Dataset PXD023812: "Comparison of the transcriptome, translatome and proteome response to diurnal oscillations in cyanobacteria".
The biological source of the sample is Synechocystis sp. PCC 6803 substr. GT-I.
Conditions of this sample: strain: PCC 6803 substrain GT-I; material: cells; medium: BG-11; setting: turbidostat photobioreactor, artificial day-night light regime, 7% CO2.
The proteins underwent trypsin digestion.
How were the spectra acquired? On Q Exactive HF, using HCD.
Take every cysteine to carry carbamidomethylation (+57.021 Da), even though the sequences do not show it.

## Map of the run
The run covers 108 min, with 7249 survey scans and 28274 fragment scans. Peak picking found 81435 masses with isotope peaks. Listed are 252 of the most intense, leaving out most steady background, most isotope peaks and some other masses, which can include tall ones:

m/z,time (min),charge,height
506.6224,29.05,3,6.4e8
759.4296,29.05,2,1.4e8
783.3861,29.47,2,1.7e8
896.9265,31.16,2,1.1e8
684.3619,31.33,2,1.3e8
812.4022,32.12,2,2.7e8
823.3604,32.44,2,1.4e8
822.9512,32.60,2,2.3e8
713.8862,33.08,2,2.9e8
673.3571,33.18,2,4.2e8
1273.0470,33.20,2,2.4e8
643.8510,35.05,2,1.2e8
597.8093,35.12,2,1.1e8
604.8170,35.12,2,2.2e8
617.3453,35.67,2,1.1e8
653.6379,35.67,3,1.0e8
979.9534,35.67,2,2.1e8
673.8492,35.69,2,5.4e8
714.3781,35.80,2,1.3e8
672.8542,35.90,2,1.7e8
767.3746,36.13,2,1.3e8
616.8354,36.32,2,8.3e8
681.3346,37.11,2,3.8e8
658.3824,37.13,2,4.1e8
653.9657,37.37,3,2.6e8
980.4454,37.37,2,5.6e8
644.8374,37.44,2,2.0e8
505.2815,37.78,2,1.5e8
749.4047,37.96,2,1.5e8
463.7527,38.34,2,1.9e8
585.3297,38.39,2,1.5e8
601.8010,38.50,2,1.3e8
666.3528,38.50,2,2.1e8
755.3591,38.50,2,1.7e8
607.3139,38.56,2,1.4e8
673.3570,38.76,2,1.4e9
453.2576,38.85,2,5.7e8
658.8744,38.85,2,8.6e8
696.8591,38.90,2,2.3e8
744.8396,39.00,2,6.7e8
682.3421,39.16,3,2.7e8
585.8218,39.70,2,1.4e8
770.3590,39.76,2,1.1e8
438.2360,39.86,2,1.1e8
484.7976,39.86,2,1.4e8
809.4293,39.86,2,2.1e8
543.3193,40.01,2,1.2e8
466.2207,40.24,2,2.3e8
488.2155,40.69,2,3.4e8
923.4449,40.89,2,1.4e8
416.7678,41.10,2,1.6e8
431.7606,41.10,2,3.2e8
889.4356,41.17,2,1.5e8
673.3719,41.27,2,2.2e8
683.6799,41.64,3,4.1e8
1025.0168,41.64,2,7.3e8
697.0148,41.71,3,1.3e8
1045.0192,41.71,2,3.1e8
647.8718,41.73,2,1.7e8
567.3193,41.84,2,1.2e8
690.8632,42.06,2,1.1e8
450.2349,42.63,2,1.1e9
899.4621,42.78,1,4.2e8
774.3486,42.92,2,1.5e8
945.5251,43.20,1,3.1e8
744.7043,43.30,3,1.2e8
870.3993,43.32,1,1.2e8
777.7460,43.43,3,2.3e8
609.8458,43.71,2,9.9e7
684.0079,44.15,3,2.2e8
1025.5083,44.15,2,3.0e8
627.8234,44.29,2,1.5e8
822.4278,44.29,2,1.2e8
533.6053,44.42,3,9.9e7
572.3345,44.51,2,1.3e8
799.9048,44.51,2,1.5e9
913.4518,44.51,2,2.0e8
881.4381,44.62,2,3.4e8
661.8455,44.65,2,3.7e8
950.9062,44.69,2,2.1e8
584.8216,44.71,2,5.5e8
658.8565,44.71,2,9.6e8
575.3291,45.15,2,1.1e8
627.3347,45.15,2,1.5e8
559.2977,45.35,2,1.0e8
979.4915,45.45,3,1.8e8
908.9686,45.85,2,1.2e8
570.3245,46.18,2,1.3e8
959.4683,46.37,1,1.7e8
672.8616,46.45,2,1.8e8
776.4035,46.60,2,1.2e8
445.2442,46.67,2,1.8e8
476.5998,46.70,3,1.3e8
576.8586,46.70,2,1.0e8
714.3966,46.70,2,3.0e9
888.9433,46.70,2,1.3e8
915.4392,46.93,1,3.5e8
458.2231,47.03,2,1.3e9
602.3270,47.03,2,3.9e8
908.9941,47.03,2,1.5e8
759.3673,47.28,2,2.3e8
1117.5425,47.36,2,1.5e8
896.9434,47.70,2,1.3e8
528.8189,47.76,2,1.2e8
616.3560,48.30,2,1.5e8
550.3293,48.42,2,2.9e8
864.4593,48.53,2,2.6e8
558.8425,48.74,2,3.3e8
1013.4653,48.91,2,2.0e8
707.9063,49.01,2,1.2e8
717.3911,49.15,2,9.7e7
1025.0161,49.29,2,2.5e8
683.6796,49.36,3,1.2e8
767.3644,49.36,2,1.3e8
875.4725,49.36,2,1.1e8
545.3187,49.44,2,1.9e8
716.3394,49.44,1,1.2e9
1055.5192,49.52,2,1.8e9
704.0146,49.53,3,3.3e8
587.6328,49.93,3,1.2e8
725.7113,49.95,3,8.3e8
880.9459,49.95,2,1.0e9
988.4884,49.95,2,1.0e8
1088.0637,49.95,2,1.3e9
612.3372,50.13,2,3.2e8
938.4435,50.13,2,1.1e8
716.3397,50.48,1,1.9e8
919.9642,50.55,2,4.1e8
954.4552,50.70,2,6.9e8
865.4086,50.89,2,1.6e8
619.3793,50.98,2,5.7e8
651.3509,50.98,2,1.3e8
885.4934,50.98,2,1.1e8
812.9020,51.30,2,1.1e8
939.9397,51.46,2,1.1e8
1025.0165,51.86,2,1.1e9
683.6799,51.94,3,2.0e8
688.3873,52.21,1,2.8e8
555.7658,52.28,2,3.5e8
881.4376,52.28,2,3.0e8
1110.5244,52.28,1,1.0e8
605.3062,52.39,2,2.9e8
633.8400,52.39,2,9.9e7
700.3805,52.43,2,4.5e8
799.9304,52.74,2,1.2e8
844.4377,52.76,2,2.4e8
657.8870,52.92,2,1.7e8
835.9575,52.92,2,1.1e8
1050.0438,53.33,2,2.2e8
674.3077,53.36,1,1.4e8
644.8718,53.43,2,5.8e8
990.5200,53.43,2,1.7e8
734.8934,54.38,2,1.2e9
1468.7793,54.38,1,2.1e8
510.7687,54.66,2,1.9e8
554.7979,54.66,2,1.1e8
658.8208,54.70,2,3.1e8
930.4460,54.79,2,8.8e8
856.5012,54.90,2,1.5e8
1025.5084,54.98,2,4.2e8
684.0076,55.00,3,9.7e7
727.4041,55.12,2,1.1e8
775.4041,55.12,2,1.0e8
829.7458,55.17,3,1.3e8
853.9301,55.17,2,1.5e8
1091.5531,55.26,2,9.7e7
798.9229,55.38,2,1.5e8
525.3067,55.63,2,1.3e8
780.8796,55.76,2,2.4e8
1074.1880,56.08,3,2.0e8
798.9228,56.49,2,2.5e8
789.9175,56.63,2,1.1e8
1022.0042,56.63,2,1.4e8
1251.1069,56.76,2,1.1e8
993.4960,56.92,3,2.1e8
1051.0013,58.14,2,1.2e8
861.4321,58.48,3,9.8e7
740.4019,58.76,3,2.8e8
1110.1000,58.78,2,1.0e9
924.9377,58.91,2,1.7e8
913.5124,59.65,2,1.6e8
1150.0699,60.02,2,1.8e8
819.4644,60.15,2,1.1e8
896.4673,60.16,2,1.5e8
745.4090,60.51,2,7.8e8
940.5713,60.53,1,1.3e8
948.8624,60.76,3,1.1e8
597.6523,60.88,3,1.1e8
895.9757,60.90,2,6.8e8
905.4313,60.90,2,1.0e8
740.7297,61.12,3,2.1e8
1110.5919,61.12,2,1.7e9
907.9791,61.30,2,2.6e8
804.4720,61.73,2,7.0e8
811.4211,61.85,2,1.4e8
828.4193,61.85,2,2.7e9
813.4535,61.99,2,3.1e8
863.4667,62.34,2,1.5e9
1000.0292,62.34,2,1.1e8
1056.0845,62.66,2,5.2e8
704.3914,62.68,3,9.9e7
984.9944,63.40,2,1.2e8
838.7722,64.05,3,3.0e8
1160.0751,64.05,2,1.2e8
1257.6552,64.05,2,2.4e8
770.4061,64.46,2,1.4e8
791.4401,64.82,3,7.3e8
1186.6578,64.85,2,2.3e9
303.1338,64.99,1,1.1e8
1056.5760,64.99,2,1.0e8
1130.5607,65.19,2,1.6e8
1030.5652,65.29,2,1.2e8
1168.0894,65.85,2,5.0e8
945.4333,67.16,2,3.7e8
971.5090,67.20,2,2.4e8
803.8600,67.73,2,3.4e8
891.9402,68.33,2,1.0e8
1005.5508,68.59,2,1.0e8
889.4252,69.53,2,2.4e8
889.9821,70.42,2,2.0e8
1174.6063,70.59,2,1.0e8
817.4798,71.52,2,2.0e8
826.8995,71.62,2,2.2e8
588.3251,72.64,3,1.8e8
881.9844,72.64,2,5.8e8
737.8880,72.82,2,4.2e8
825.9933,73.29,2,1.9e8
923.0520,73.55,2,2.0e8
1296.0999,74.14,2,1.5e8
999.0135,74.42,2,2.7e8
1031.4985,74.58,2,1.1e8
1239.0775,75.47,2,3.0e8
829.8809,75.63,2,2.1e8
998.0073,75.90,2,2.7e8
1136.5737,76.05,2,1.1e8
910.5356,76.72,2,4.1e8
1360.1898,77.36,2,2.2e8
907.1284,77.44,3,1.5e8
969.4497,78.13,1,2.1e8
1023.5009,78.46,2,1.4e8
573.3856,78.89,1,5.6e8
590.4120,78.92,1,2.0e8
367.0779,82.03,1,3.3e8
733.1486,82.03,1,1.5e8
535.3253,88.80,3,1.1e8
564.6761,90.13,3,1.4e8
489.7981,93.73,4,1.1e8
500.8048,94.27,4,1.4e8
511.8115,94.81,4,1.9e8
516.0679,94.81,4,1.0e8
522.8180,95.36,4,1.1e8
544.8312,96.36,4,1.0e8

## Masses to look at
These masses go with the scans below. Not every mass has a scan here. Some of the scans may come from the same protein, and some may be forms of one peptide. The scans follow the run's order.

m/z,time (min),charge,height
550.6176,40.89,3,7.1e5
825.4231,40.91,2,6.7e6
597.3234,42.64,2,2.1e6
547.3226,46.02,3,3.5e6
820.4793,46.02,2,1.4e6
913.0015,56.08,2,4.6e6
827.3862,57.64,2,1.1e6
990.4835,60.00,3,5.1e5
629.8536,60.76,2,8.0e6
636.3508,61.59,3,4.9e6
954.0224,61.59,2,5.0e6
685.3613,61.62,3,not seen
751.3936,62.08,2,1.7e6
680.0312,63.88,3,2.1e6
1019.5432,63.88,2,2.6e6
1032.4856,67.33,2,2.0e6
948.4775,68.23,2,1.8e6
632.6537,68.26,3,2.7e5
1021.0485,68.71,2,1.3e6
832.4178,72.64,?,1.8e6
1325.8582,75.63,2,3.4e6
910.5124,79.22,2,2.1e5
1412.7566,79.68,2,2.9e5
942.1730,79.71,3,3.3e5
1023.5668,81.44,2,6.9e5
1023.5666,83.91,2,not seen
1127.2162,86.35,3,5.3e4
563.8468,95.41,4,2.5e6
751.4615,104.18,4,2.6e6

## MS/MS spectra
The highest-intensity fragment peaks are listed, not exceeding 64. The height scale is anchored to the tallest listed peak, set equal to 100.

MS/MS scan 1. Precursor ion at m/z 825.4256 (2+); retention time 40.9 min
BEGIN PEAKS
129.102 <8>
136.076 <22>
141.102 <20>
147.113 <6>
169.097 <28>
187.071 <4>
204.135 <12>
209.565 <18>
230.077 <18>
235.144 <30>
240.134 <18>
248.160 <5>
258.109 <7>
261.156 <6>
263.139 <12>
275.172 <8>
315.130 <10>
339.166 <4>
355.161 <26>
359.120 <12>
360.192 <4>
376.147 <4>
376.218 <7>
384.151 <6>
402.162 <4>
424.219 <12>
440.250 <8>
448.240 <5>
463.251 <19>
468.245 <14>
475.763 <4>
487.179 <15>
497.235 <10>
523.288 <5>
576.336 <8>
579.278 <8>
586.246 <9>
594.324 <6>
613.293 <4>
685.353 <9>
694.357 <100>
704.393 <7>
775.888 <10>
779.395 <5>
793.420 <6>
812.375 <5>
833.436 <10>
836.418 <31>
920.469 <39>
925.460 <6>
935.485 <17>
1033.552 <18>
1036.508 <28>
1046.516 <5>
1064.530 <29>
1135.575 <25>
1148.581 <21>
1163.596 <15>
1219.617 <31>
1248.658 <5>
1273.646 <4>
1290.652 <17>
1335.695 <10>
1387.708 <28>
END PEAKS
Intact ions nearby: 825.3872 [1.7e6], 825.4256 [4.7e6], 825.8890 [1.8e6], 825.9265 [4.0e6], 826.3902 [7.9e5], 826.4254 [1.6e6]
First choice: VYPAADLSEQISTAGK
Estimated confidence: 0.99
Other contenders: none close
Fragment assignments:
147.113	y1
204.135	y2
275.172	y3
376.218	y4
463.251	y5
576.336	y6
704.393	y7
833.436	y8
920.469	y9
1033.552	y10
1148.581	y11
1219.617	y12
1290.652	y13
1387.708	y14
694.357	y14(2+)
775.888	y15(2+)
263.139	b2
360.192	b3
129.102	y1-H2O
685.353	y14-H2O(2+)
235.144	a2
141.102	internal-PA-CO
169.097	internal-PA
187.071	internal-AD
240.134	internal-PAA
258.109	internal-EQ
355.161	internal-PAAD
468.245	internal-PAADL
136.076	immonium Y

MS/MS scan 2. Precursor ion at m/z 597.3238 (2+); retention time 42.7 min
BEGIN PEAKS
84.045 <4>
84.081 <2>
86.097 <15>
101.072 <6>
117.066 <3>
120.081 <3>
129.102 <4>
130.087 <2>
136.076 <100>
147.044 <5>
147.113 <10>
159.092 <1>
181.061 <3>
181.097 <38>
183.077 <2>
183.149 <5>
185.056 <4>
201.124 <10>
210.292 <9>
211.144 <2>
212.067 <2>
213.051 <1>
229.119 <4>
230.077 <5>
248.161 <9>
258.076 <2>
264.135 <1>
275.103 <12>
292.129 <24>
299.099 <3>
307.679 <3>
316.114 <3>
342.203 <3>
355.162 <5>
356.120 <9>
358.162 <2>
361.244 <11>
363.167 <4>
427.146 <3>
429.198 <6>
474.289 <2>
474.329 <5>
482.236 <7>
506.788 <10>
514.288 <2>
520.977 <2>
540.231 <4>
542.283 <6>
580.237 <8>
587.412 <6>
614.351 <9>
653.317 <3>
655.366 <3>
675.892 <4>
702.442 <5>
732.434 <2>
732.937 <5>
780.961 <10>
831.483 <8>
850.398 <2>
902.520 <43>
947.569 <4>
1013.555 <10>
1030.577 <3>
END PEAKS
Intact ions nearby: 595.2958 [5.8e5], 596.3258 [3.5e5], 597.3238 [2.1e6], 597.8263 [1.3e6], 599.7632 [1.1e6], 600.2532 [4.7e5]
First choice: YQAEDLLLTK
Estimated confidence: 0.99
Other contenders: none close
Fragment assignments:
147.113	y1
248.161	y2
361.244	y3
474.329	y4
587.412	y5
702.442	y6
831.483	y7
902.520	y8
1030.577	y9
292.129	b2
363.167	b3
129.102	y1-H2O
130.087	y1-NH3
1013.555	y9-NH3
506.788	y9-H2O(2+)
275.103	b2-NH3
264.135	a2
201.124	internal-DL-CO
229.119	internal-DL
316.114	internal-AED
342.203	internal-DLL
358.162	internal-EDL
429.198	internal-AEDL
84.045	immonium E-H2O
84.081	immonium K-NH3
86.097	immonium L/I
101.072	immonium Q
136.076	immonium Y

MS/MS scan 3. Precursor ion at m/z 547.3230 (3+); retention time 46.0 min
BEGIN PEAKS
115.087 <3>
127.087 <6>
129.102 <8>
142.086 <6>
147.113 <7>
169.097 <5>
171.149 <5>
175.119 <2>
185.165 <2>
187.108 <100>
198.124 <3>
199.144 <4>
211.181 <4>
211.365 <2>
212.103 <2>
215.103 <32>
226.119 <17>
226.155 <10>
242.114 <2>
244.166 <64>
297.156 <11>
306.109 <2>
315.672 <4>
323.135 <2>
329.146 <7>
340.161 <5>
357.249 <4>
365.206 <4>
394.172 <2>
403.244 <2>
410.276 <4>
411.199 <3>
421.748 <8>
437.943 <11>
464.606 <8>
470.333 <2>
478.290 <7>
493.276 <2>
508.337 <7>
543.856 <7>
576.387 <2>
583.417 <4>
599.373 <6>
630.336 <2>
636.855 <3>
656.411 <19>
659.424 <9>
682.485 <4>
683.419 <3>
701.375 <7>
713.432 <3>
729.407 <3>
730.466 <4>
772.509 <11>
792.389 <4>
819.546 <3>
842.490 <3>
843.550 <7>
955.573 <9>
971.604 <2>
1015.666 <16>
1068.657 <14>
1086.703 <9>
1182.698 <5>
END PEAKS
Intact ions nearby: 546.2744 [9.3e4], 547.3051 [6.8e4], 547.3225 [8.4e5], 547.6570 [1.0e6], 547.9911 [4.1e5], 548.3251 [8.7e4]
First choice: DVNPQAPVHVLLIPK
Estimated confidence: 0.99
Other contenders: none close
Fragment assignments:
147.113	y1
244.166	y2
357.249	y3
470.333	y4
583.417	y5
682.485	y6
819.546	y7
410.276	y7(2+)
1015.666	y9
508.337	y9(2+)
1086.703	y10
543.856	y10(2+)
656.411	y12(2+)
437.943	y12(3+)
713.432	y13(2+)
215.103	b2
329.146	b3
129.102	y1-H2O
226.155	y2-H2O
599.373	y11-NH3(2+)
187.108	a2
169.097	internal-AP
198.124	internal-PQ-CO
212.103	internal-NP
226.119	internal-PQ
297.156	internal-PQA
340.161	internal-NPQ
411.199	internal-NPQA
493.276	internal-PQAPV
630.336	internal-PQAPVH
659.424	internal-PVHVLL

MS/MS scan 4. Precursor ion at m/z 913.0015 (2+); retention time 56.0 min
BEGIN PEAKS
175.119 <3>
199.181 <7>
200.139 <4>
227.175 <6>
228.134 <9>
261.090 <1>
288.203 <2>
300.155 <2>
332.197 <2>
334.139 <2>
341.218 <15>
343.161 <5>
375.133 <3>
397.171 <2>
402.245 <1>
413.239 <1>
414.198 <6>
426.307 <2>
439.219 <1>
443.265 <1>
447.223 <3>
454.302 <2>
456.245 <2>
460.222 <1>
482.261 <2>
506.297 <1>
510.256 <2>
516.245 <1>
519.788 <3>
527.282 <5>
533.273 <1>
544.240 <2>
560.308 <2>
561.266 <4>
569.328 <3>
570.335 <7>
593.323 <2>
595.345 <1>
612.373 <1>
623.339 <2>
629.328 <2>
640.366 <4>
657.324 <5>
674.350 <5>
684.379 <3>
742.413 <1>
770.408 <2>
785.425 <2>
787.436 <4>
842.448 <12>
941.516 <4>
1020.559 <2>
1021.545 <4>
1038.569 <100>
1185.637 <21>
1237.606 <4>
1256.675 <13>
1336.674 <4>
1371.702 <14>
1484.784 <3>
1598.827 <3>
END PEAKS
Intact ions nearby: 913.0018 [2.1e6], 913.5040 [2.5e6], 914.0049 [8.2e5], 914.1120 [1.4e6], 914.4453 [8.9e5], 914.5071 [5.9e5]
First choice: LINLDAFPVGTNPANIR
Estimated confidence: 0.99
Other contenders: none close
Fragment assignments:
175.119	y1
288.203	y2
402.245	y3
570.335	y5
684.379	y6
785.425	y7
842.448	y8
941.516	y9
1038.569	y10
519.788	y10(2+)
1185.637	y11
593.323	y11(2+)
1256.675	y12
1371.702	y13
1484.784	y14
1598.827	y15
227.175	b2
341.218	b3
454.302	b4
569.328	b5
640.366	b6
787.436	b7
1020.559	y10-H2O
1021.545	y10-NH3
623.339	b6-NH3
770.408	b7-NH3
199.181	a2
426.307	a4
612.373	a6
200.139	internal-IN-CO
228.134	internal-IN
300.155	internal-LDA
334.139	internal-DAF
343.161	internal-NLD
414.198	internal-NLDA
447.223	internal-LDAF
456.245	internal-INLD

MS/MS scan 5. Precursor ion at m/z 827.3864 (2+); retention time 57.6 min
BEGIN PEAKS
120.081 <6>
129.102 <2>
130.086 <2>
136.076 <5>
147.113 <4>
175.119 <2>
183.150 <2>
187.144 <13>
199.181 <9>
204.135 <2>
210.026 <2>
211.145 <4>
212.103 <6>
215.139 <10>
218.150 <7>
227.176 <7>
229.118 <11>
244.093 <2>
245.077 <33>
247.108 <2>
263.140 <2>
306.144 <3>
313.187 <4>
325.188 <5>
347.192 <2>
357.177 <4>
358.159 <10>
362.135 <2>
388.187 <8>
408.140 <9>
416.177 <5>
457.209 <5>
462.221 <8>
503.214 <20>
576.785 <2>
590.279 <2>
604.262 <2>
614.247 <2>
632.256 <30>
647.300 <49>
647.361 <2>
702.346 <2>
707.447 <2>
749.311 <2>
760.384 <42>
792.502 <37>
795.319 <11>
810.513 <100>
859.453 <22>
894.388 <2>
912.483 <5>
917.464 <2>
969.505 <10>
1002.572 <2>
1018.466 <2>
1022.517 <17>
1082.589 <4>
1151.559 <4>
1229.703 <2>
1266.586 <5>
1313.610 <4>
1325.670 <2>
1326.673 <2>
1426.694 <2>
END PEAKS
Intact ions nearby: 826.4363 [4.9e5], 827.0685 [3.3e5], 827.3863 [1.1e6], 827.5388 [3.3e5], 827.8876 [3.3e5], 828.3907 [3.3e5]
First choice: [Gln->pyro-Glu]-QYLDEYVIGQDEAK
Estimated confidence: 0.99
Other contenders: none close
Fragment assignments:
147.113	y1
218.150	y2
347.192	y3
462.221	y4
590.279	y5
647.300	y6
760.384	y7
859.453	y8
1022.517	y9
1151.559	y10
1266.586	y11
388.187	b3
503.214	b4
632.256	b5
795.319	b6
894.388	b7
129.102	y1-H2O
130.086	y1-NH3
614.247	b5-H2O
247.108	a2
604.262	a5
229.118	internal-LD
244.093	internal-QD
245.077	internal-DE
263.140	internal-YV
358.159	internal-LDE
408.140	internal-DEY
136.076	immonium Y
Probable co-eluting peptide: TILDQLGPIYTAYGK (2+), giving y2 204.135, b2 215.139, y6 702.346, y8 912.483, y9 969.505, y10 1082.589, y12 1325.670

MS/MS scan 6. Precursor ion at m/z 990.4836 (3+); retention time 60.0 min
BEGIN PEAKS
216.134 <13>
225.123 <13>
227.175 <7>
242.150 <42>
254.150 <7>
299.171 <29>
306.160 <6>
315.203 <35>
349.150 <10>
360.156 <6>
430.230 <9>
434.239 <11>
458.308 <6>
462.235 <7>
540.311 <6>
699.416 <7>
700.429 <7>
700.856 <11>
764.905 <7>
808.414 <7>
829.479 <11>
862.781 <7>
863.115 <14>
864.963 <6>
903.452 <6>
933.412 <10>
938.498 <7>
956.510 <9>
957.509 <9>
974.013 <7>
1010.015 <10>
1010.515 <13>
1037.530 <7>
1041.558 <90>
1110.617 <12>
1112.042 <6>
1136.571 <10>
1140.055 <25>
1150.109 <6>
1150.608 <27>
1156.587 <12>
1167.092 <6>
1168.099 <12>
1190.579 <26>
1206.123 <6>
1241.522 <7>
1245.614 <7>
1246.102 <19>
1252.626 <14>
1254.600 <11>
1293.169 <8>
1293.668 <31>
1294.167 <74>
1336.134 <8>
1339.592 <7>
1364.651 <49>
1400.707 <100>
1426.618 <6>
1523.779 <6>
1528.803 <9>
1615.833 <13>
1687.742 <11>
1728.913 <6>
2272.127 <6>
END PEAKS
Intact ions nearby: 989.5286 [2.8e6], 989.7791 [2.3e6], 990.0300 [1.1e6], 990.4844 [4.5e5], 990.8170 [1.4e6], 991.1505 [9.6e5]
First choice: IQGYQTGCDAFLSKPFDPDELEAIVR
Estimated confidence: 0.99
Other contenders: none close
Fragment assignments:
458.308	y4
700.429	y6
829.479	y7
1041.558	y9
1156.587	y10
1400.707	y12
700.856	y12(2+)
1528.803	y13
764.905	y13(2+)
1615.833	y14
808.414	y14(2+)
1728.913	y15
864.963	y15(2+)
938.498	y16(2+)
974.013	y17(2+)
1140.055	y20(2+)
1190.579	y21(2+)
1254.600	y22(2+)
1336.134	y23(2+)
1364.651	y24(2+)
242.150	b2
299.171	b3
462.235	b4
1241.522	b11
1246.102	y22-NH3(2+)
225.123	b2-NH3
434.239	a4
216.134	internal-SK
349.150	internal-QGY
360.156	internal-PFD

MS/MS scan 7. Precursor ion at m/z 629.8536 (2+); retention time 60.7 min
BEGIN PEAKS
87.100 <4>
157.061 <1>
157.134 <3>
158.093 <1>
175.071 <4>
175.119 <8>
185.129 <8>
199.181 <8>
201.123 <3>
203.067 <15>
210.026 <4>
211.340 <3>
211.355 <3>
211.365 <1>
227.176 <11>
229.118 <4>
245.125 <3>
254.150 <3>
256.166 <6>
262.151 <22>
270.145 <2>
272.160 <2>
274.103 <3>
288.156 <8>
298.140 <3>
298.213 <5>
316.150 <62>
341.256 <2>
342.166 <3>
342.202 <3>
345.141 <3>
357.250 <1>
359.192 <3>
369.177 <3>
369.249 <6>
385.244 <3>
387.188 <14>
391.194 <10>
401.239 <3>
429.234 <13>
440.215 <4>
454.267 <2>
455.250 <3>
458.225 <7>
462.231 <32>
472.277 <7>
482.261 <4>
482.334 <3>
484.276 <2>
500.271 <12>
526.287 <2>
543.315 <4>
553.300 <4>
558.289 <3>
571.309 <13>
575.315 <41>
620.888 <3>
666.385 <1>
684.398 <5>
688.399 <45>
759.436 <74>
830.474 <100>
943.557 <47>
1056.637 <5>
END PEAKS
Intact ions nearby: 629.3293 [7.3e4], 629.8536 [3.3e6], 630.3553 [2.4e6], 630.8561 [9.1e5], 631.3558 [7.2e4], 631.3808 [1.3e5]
First choice: SDILAALIAESR
Estimated confidence: 0.99
Other contenders: none close
Fragment assignments:
175.119	y1
262.151	y2
391.194	y3
462.231	y4
575.315	y5
688.399	y6
759.436	y7
830.474	y8
943.557	y9
1056.637	y10
203.067	b2
316.150	b3
429.234	b4
500.271	b5
571.309	b6
684.398	b7
158.093	y1-NH3
245.125	y2-NH3
558.289	y5-NH3
298.140	b3-H2O
482.261	b5-H2O
553.300	b6-H2O
666.385	b7-H2O
175.071	a2
288.156	a3
401.239	a4
472.277	a5
543.315	a6
157.134	internal-LA-CO
185.129	internal-LA
199.181	internal-IL-CO
201.123	internal-DI-CO
227.176	internal-IL
229.118	internal-DI
256.166	internal-LAA
298.213	internal-ILA
342.202	internal-DIL
369.249	internal-ILAA

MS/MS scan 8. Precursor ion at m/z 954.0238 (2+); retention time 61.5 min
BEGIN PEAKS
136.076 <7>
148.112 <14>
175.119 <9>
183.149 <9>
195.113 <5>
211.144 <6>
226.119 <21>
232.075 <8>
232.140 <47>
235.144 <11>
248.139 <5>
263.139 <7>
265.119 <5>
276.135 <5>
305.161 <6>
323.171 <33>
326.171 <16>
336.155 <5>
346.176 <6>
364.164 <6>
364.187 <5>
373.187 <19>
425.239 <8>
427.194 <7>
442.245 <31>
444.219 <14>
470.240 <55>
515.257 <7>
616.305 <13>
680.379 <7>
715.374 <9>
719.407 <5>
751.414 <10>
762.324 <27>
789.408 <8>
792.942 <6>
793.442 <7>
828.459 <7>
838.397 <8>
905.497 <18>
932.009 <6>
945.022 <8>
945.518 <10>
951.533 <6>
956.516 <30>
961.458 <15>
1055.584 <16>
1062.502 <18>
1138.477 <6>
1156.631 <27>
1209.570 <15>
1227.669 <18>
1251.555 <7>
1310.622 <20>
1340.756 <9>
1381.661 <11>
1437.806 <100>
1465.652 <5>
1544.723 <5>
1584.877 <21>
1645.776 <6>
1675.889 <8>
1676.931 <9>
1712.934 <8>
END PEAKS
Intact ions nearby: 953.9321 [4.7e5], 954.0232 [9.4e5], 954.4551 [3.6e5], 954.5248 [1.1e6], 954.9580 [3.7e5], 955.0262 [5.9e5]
First choice: PPQFPLATVGALVTAPDGR
Estimated confidence: 0.99
Other contenders: none close
Fragment assignments:
175.119	y1
232.140	y2
444.219	y4
515.257	y5
616.305	y6
715.374	y7
828.459	y8
956.516	y10
1055.584	y11
1156.631	y12
1227.669	y13
1340.756	y14
1437.806	y15
719.407	y15(2+)
1584.877	y16
792.942	y16(2+)
1712.934	y17
905.497	y18(2+)
195.113	b2
323.171	b3
470.240	b4
680.379	b6
751.414	b7
951.533	b9
427.194	y4-NH3
305.161	b3-H2O
442.245	a4
945.022	parent-H2O(2+)
945.518	parent-NH3(2+)
183.149	internal-PL-CO
211.144	internal-PL
226.119	internal-PQ
248.139	internal-QF-CO
276.135	internal-QF
373.187	internal-PQF
793.442	y16(2+) isotope

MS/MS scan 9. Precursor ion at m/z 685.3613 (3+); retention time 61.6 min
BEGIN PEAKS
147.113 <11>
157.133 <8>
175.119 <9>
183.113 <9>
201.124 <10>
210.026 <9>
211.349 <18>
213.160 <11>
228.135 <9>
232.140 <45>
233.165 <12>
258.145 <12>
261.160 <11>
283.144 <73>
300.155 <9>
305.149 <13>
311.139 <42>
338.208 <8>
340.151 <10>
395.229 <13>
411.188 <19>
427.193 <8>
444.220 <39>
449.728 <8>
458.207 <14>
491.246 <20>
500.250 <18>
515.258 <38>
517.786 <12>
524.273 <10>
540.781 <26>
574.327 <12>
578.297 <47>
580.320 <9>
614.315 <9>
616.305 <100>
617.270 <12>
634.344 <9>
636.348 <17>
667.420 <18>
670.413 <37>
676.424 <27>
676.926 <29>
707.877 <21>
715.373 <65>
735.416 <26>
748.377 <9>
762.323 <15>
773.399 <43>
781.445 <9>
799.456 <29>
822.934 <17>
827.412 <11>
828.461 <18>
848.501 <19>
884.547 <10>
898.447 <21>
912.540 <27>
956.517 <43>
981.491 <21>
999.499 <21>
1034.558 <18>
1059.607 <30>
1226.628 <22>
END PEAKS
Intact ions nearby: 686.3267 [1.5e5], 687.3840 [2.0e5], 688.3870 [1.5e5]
Against scan 8, the neutral mass is about 147.03 Da heavier. Shared peaks include that scan's y1, y2, y4, y5, y6, y7, y8 and y10. Moved by the same mass: that scan's b4 to 617.270 (b5 here), b6 to 827.412 (b7 here), b7 to 898.447 (b8 here).
First choice: M[Oxidation]PPQFPLATVGALVTAPDGR
Estimated confidence: 0.99
Other contenders: none close
Fragment assignments:
175.119	y1
232.140	y2
444.220	y4
515.258	y5
616.305	y6
715.373	y7
828.461	y8
956.517	y10
636.348	y19(3+)
617.270	b5
827.412	b7
898.447	b8
999.499	b9
1226.628	b12
427.193	y4-NH3
981.491	b9-H2O
228.135	internal-VGA
258.145	internal-TVG

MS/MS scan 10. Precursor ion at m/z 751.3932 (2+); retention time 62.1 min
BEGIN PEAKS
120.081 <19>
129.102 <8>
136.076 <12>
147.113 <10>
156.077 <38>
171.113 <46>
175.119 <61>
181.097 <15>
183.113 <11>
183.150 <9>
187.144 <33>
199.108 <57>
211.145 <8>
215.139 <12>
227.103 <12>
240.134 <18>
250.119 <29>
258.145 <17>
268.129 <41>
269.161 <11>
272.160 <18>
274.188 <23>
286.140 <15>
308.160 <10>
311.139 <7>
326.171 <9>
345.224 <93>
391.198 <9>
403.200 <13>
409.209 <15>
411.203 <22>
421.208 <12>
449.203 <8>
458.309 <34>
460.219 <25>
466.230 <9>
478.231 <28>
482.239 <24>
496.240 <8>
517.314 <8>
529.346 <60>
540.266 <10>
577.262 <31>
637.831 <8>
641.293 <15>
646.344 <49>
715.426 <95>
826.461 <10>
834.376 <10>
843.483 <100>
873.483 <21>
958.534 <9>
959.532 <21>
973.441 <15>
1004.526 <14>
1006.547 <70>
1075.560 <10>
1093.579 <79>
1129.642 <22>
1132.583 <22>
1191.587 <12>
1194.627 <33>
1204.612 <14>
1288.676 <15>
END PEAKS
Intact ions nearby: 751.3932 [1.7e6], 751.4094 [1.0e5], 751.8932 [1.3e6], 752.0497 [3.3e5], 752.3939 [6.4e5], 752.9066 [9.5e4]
First choice: [Gln->pyro-Glu]-QVPTSYQWAIAVR
Estimated confidence: 0.99
Other contenders: none close
Fragment assignments:
175.119	y1
274.188	y2
345.224	y3
458.309	y4
529.346	y5
715.426	y6
843.483	y7
1006.547	y8
1093.579	y9
1194.627	y10
646.344	y11(2+)
308.160	b3
409.209	b4
496.240	b5
973.441	b8
826.461	y7-NH3
1075.560	y9-H2O
637.831	y11-NH3(2+)
391.198	b4-H2O
478.231	b5-H2O
641.293	b6-H2O
183.113	a2
171.113	internal-AV
181.097	internal-PT-H2O
199.108	internal-PT
268.129	internal-PTS-H2O
286.140	internal-PTS
449.203	internal-PTSY
577.262	internal-PTSYQ
136.076	immonium Y

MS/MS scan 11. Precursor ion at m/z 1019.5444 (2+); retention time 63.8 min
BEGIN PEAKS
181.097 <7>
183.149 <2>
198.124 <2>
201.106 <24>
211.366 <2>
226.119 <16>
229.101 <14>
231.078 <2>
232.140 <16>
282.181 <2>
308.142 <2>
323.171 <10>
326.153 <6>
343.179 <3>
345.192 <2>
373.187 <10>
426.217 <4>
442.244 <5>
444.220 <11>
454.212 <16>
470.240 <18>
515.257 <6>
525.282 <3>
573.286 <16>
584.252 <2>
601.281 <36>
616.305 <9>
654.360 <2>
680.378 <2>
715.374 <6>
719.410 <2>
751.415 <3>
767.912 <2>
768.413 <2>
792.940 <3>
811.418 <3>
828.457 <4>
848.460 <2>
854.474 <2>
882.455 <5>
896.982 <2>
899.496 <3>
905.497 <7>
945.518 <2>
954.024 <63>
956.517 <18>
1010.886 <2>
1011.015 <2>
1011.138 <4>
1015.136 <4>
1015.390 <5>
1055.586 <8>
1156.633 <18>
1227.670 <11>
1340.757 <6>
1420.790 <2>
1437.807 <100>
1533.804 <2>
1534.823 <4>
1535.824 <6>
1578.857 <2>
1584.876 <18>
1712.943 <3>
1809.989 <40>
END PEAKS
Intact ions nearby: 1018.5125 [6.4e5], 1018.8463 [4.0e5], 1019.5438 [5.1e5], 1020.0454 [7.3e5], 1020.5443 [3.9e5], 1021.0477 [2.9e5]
Against scan 9, the neutral mass is about 15.99 Da lighter. The peaks in common include scan 9's y2, y4, y5, y6, y7, y8 and y10. Shifted by that mass: that scan's b5 to 601.281, b7 to 811.418, b8 to 882.455.
First choice: MPPQFPLATVGALVTAPDGR
Estimated confidence: 0.99
Other contenders: none close
Fragment assignments:
232.140	y2
444.220	y4
515.257	y5
616.305	y6
715.374	y7
828.457	y8
899.496	y9
956.517	y10
1055.586	y11
1156.633	y12
1227.670	y13
1340.757	y14
1437.807	y15
719.410	y15(2+)
1584.876	y16
792.940	y16(2+)
1712.943	y17
1809.989	y18
905.497	y18(2+)
954.024	y19(2+)
229.101	b2
326.153	b3
454.212	b4
601.281	b5
811.418	b7
882.455	b8
1420.790	y15-NH3
848.460	y17-NH3(2+)
896.982	y18-NH3(2+)
945.518	y19-NH3(2+)
308.142	b3-H2O
584.252	b5-NH3
201.106	a2
426.217	a4
573.286	a5
198.124	internal-PQ-CO
226.119	internal-PQ
282.181	internal-PLA
323.171	internal-PPQ
373.187	internal-PQF
470.240	internal-PPQF
654.360	internal-PQFPLA
680.378	internal-PPQFPL

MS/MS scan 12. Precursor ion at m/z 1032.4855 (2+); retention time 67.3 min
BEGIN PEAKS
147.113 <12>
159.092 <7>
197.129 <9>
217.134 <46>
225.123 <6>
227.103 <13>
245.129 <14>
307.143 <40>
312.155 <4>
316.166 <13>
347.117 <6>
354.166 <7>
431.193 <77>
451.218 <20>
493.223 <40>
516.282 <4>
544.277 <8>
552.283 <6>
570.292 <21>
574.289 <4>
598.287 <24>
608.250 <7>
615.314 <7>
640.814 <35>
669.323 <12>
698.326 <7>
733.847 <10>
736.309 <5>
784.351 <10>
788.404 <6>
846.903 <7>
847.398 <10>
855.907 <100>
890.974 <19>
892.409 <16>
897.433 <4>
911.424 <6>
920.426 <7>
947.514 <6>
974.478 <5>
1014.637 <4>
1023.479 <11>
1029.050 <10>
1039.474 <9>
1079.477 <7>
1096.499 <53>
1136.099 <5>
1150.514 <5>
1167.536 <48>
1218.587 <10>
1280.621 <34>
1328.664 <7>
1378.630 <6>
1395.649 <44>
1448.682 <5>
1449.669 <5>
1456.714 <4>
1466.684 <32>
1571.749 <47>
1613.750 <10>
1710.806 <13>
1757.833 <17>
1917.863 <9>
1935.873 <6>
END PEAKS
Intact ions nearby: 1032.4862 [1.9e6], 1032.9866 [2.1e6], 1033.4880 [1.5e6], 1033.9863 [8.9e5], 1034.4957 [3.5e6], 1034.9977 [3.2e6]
First choice: [Gln->pyro-Glu]-QLEPFADLAGFRQDWCK
Estimated confidence: 0.99
Other contenders: none close
Fragment assignments:
147.113	y1
307.143	y2
493.223	y3
608.250	y4
736.309	y5
892.409	y6
1039.474	y7
1096.499	y8
1167.536	y9
1280.621	y10
640.814	y10(2+)
1395.649	y11
698.326	y11(2+)
1466.684	y12
733.847	y12(2+)
1613.750	y13
1710.806	y14
855.907	y14(2+)
920.426	y15(2+)
225.123	b2
354.166	b3
451.218	b4
598.287	b5
669.323	b6
784.351	b7
897.433	b8
1328.664	b12
1456.714	b13
1571.749	b14
1757.833	b15
1917.863	b16
1079.477	y8-NH3
1150.514	y9-NH3
1378.630	y11-NH3
1448.682	y12-H2O
1449.669	y12-NH3
846.903	y14-H2O(2+)
847.398	y14-NH3(2+)
911.424	y15-H2O(2+)
197.129	a2
570.292	a5
1023.479	parent-H2O(2+)
217.134	internal-PF-CO
227.103	internal-EP
245.129	internal-PF
316.166	internal-PFA
347.117	internal-WC
431.193	internal-PFAD
544.277	internal-PFADL
615.314	internal-PFADLA
159.092	immonium W

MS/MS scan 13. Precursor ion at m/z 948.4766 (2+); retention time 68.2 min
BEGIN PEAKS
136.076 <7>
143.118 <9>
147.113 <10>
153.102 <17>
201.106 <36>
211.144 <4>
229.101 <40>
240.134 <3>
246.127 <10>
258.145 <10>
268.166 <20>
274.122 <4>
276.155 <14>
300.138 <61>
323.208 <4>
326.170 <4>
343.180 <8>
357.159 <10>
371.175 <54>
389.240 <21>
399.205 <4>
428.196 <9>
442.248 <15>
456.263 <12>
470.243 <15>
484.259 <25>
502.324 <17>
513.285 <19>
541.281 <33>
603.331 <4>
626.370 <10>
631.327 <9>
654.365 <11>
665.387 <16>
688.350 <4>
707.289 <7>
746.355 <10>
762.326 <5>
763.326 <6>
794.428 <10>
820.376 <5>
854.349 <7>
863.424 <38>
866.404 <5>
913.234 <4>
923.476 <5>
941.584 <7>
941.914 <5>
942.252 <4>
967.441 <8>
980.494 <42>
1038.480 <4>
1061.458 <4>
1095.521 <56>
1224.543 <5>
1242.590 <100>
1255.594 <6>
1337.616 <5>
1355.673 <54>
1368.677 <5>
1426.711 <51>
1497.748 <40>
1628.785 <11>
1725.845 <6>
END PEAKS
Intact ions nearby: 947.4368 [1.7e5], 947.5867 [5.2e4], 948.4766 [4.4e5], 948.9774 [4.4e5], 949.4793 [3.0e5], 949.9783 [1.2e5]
First choice: GLPMAALFDGEEYLLEK
Estimated confidence: 0.99
Other contenders: none close
Fragment assignments:
147.113	y1
276.155	y2
389.240	y3
502.324	y4
665.387	y5
794.428	y6
923.476	y7
980.494	y8
1095.521	y9
1242.590	y10
1355.673	y11
1426.711	y12
1497.748	y13
1628.785	y14
1725.845	y15
863.424	y15(2+)
268.166	b3
399.205	b4
470.243	b5
541.281	b6
654.365	b7
258.145	y2-H2O
153.102	b2-H2O
143.118	a2
442.248	a5
513.285	a6
626.370	a7
201.106	internal-PM-CO
211.144	internal-LP
229.101	internal-PM
274.122	internal-MAA
300.138	internal-PMA
371.175	internal-PMAA
484.259	internal-PMAAL
631.327	internal-PMAALF
136.076	immonium Y

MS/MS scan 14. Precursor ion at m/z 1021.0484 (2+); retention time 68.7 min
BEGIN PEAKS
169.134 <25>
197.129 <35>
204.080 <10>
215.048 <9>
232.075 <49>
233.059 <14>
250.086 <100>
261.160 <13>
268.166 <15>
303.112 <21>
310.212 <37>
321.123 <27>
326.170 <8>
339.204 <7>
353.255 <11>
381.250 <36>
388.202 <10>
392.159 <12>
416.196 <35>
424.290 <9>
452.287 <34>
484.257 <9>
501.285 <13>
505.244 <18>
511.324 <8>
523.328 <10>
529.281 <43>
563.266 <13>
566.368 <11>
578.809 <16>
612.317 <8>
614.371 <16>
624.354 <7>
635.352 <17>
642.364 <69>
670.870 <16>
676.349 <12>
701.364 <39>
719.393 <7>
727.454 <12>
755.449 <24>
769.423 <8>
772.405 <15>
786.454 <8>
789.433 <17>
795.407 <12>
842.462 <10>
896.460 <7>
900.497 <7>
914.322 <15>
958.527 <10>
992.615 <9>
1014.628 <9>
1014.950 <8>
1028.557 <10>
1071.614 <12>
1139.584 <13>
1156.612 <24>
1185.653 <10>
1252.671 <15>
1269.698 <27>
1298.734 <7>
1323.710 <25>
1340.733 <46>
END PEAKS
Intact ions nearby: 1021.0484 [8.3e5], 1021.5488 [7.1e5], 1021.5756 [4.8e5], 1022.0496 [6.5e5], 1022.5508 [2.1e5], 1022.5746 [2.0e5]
First choice: LFLGAGNLNQQIAPVLAACA
Estimated confidence: 0.99
Other contenders: none close
Fragment assignments:
250.086	y2
321.123	y3
392.159	y4
505.244	y5
701.364	y7
772.405	y8
261.160	b2
786.454	b8
900.497	b9
1028.557	b10
1156.612	b11
1269.698	b12
1340.733	b13
232.075	y2-H2O
303.112	y3-H2O
769.423	b8-NH3
1139.584	b11-NH3
1252.671	b12-NH3
1323.710	b13-NH3
268.166	internal-APV
310.212	internal-PVL
381.250	internal-IAPV
416.196	internal-LAAC
452.287	internal-PVLAA
612.317	internal-PVLAAC

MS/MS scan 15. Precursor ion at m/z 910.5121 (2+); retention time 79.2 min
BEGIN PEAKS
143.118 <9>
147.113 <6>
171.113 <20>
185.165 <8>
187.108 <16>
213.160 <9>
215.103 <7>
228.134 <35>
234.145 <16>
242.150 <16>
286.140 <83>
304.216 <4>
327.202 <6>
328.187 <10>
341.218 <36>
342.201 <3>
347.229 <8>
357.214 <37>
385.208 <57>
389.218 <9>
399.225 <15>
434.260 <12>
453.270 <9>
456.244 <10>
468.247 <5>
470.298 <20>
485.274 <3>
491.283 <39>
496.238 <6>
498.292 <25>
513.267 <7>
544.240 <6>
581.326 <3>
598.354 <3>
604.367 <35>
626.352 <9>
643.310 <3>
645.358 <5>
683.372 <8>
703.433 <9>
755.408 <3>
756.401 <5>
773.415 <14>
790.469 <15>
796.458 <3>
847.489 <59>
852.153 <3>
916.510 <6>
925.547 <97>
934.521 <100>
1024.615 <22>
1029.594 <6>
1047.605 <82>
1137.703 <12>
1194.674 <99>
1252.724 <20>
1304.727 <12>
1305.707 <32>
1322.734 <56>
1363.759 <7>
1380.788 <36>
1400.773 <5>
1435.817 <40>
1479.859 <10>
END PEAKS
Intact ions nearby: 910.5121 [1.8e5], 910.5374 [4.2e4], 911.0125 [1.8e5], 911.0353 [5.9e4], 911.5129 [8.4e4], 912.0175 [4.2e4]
First choice: GLDVLQFLSGSVLGSLSK
Estimated confidence: 0.99
Other contenders: none close
Fragment assignments:
147.113	y1
234.145	y2
347.229	y3
434.260	y4
491.283	y5
604.367	y6
703.433	y7
790.469	y8
847.489	y9
934.521	y10
1047.605	y11
1194.674	y12
1322.734	y13
1435.817	y14
171.113	b2
286.140	b3
385.208	b4
498.292	b5
626.352	b6
773.415	b7
916.510	y10-H2O
1029.594	y11-H2O
1304.727	y13-H2O
1305.707	y13-NH3
755.408	b7-H2O
143.118	a2
357.214	a4
470.298	a5
598.354	a6
185.165	internal-VL-CO
187.108	internal-SV
213.160	internal-VL
215.103	internal-DV
242.150	internal-LQ
328.187	internal-LDV
341.218	internal-VLQ
389.218	internal-LQF
456.244	internal-DVLQ

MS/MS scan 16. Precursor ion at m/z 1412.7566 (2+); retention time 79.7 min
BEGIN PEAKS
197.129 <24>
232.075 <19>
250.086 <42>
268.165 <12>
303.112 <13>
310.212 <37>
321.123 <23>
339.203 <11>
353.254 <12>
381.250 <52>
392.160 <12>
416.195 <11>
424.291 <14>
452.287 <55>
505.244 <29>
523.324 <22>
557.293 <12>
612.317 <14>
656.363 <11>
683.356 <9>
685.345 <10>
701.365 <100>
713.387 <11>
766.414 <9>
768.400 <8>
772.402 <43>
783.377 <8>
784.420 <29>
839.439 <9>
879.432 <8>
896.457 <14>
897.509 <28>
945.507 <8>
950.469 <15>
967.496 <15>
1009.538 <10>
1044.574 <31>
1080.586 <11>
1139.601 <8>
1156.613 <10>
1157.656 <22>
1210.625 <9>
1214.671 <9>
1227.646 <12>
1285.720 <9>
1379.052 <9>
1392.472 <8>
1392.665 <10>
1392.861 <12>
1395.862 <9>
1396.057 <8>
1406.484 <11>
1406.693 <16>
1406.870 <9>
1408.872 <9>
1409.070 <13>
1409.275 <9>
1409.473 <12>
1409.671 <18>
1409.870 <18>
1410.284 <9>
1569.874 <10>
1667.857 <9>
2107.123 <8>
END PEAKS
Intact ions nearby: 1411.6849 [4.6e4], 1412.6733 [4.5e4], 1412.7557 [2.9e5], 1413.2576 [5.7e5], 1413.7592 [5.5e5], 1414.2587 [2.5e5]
Against scan 14, this peptide measures about 783.42 Da heavier. The peaks in common include scan 14's y2, y3, y4, y5, y7 and y8. Shifted by that mass: scan 14's b2 to 1044.574 (b10 here), b8 to 1569.874 (b16 here).
First choice: VLQSGDLALFLGAGNLNQQIAPVLAACA
Estimated confidence: 0.99
Other contenders: none close
Fragment assignments:
250.086	y2
321.123	y3
392.160	y4
505.244	y5
701.365	y7
772.402	y8
1667.857	y17
713.387	b7
784.420	b8
897.509	b9
1044.574	b10
1157.656	b11
1214.671	b12
1285.720	b13
1569.874	b16
232.075	y2-H2O
303.112	y3-H2O
766.414	b8-H2O
2107.123	b21-NH3
268.165	internal-APV
310.212	internal-PVL
381.250	internal-IAPV
416.195	internal-LAAC
452.287	internal-PVLAA
612.317	internal-PVLAAC

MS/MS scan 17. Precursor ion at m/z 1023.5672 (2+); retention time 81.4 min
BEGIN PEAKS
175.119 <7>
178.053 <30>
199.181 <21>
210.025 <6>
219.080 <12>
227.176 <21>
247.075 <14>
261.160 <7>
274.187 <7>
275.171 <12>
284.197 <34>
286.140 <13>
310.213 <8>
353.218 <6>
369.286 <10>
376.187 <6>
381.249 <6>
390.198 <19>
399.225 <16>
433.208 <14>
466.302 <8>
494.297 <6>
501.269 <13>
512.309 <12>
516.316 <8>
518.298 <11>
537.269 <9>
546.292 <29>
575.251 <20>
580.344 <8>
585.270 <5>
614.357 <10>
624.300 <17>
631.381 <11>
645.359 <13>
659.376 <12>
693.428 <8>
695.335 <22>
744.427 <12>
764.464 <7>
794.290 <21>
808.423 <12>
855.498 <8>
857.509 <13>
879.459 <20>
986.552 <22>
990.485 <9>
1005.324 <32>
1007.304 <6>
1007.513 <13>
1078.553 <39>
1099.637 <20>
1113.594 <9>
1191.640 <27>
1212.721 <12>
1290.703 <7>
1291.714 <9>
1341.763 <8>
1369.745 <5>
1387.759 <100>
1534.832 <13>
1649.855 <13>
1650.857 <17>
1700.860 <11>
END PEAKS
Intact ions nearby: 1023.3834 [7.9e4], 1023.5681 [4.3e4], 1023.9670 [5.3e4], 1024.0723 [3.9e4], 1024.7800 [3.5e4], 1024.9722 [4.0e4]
First choice: LLGLDFPVIAQAIASFN[Deamidated]GAK
Estimated confidence: 0.99
Other contenders: none close
Fragment assignments:
275.171	y3
390.198	y4
537.269	y5
624.300	y6
695.335	y7
808.423	y8
879.459	y9
1007.513	y10
1078.553	y11
1191.640	y12
1290.703	y13
1387.759	y14
1534.832	y15
1649.855	y16
227.176	b2
284.197	b3
512.309	b5
659.376	b6
855.498	b8
990.485	y10-NH3
1369.745	y14-H2O
494.297	b5-H2O
199.181	a2
631.381	a6
286.140	internal-GLD
310.213	internal-PVI
376.187	internal-LDF
381.249	internal-PVIA
399.225	internal-LGLD
433.208	internal-GLDF
580.344	internal-PVIAQA
1291.714	y13 isotope
1650.857	y16 isotope

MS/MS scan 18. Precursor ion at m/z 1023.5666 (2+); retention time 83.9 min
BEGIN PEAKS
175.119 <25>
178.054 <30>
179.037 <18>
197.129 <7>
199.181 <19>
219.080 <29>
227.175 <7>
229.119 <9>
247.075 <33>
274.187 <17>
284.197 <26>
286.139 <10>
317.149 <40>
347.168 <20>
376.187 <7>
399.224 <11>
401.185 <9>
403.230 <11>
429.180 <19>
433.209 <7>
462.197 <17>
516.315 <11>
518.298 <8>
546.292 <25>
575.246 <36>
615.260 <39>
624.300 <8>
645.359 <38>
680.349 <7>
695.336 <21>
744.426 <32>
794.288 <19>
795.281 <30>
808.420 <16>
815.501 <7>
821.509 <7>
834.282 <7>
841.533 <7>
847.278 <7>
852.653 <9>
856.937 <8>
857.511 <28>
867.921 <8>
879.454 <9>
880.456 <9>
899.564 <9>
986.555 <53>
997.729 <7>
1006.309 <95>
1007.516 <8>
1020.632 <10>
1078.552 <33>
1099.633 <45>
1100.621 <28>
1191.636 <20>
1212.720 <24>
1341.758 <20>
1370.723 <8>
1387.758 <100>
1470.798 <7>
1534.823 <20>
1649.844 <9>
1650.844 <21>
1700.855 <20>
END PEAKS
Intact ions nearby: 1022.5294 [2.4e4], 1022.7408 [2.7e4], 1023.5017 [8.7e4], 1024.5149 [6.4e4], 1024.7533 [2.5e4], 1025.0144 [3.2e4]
Same precursor as scan 17, but 2 min later. The peaks in common include that scan's y8, y9, y10, y11, y12, y14, y15 and y16.
First choice: LLGLDFPVIAQAIASFN[Deamidated]GAK
Estimated confidence: 0.85
Other contenders: none close
Fragment assignments:
624.300	y6
695.336	y7
808.420	y8
879.454	y9
1007.516	y10
1078.552	y11
1191.636	y12
1387.758	y14
1534.823	y15
1649.844	y16
227.175	b2
284.197	b3
1370.723	y14-NH3
199.181	a2
286.139	internal-GLD
376.187	internal-LDF
399.224	internal-LGLD
433.209	internal-GLDF
880.456	y9 isotope

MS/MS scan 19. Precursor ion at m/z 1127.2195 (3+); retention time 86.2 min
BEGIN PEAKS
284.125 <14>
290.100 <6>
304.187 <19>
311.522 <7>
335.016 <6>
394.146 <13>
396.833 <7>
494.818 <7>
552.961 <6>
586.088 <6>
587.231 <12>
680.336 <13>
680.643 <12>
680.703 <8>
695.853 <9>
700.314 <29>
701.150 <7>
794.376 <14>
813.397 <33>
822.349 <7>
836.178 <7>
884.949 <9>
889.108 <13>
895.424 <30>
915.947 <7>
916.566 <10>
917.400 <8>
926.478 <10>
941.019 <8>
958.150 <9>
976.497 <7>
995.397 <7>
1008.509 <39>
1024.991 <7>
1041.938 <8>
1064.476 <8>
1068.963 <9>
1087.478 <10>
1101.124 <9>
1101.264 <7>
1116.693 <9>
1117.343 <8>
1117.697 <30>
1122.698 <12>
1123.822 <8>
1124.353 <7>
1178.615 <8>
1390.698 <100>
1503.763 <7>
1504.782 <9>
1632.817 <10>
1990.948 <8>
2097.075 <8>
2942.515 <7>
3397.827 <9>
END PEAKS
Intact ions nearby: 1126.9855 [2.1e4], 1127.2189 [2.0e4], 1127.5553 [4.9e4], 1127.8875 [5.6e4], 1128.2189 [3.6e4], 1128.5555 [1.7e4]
First choice: N[Deamidated]GEEGVLILSEFAGCAVELPDAVLTNPYASSR
Estimated confidence: 0.80
Other contenders: none close
Fragment assignments:
680.336	y6
794.376	y7
895.424	y8
1008.509	y9
1178.615	y11
1390.698	y13
695.853	y13(2+)
1503.763	y14
1632.817	y15
587.231	b6
700.314	b7
813.397	b8
926.478	b9
284.125	internal-PDA

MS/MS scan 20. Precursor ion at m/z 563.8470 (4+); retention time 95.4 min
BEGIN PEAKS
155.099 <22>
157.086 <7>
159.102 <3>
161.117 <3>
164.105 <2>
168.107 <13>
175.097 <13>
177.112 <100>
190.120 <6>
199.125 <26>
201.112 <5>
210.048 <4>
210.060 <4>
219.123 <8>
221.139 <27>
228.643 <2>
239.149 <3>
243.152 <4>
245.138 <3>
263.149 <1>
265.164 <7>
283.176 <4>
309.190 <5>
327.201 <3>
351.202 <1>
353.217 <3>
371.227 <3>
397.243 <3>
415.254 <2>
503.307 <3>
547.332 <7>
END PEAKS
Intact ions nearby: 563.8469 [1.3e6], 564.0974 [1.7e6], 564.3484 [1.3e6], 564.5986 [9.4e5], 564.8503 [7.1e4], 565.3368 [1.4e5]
First choice: no reliable match

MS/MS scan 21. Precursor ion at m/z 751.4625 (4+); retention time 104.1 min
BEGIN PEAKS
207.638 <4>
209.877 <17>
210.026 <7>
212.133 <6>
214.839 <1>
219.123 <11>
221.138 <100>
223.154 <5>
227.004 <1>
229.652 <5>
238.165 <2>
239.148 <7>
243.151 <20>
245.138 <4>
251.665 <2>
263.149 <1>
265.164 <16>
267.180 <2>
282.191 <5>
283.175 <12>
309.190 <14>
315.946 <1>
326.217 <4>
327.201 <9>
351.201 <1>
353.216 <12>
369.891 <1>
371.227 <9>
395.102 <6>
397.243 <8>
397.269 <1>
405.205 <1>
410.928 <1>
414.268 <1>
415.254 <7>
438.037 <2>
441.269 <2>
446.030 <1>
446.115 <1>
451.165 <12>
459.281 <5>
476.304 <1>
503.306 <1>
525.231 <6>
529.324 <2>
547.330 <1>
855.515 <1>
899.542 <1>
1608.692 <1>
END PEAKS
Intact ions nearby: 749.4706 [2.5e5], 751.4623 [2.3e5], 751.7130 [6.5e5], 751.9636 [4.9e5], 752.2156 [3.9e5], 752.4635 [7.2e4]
First choice: no confident match

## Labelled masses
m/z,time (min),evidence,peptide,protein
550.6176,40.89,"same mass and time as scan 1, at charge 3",VYPAADLSEQISTAGK,glgP
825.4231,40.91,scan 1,VYPAADLSEQISTAGK,glgP
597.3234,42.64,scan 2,YQAEDLLLTK,pfkA2
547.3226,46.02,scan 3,DVNPQAPVHVLLIPK,slr1234
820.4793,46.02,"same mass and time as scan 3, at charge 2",DVNPQAPVHVLLIPK,slr1234
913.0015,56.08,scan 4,LINLDAFPVGTNPANIR,ggpS
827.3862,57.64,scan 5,[Gln->pyro-Glu]-QYLDEYVIGQDEAK,clpX
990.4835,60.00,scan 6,IQGYQTGCDAFLSKPFDPDELEAIVR,rre1
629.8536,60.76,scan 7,SDILAALIAESR,murC
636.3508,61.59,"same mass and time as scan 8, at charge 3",PPQFPLATVGALVTAPDGR,Sll1537 protein (P74341)
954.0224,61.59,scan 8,PPQFPLATVGALVTAPDGR,Sll1537 protein (P74341)
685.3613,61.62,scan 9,M[Oxidation]PPQFPLATVGALVTAPDGR,Sll1537 protein (P74341)
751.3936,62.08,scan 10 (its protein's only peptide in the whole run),[Gln->pyro-Glu]-QVPTSYQWAIAVR,Slr1732 protein (P73716) (rests on one peptide)
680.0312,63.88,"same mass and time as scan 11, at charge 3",MPPQFPLATVGALVTAPDGR,Sll1537 protein (P74341)
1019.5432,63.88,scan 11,MPPQFPLATVGALVTAPDGR,Sll1537 protein (P74341)
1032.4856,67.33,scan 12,[Gln->pyro-Glu]-QLEPFADLAGFRQDWCK,glgP
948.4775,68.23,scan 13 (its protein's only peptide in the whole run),GLPMAALFDGEEYLLEK,Sll0638 protein (P72963) (rests on one peptide)
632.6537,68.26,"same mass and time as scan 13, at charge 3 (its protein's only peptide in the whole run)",GLPMAALFDGEEYLLEK,Sll0638 protein (P72963) (rests on one peptide)
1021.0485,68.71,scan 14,LFLGAGNLNQQIAPVLAACA,murC
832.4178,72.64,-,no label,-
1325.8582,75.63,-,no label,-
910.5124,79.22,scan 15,GLDVLQFLSGSVLGSLSK,pfkA2
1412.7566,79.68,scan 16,VLQSGDLALFLGAGNLNQQIAPVLAACA,murC
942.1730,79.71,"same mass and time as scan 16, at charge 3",VLQSGDLALFLGAGNLNQQIAPVLAACA,murC
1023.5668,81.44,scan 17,LLGLDFPVIAQAIASFN[Deamidated]GAK,murC
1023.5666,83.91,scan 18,LLGLDFPVIAQAIASFN[Deamidated]GAK,murC
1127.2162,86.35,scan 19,N[Deamidated]GEEGVLILSEFAGCAVELPDAVLTNPYASSR (uncertain),"ggpS, if the peptide is right"
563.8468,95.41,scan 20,no label,-
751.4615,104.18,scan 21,no label,-

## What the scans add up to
- Scans 1 and 12: 2 peptides of Glycogen phosphorylase (glgP, P73511). These scans cover residues 519-535 and 655-670 of its 849 residues.
- Scans 2 and 15: 2 peptides of ATP-dependent 6-phosphofructokinase 2 (pfkA2, Q55988). These scans cover residues 54-63 and 74-91 of its 384 residues.
- Scans 7, 14, 16, 17 and 18: 4 peptides of UDP-N-acetylmuramate--L-alanine ligase (murC, P74528). These scans cover residues 147-158, 338-357 and 478-505 of its 505 residues.
- Scans 8, 9 and 11: 2 peptides of Sll1537 protein (sll1537, P74341). These scans cover residues 1-20 of its 139 residues.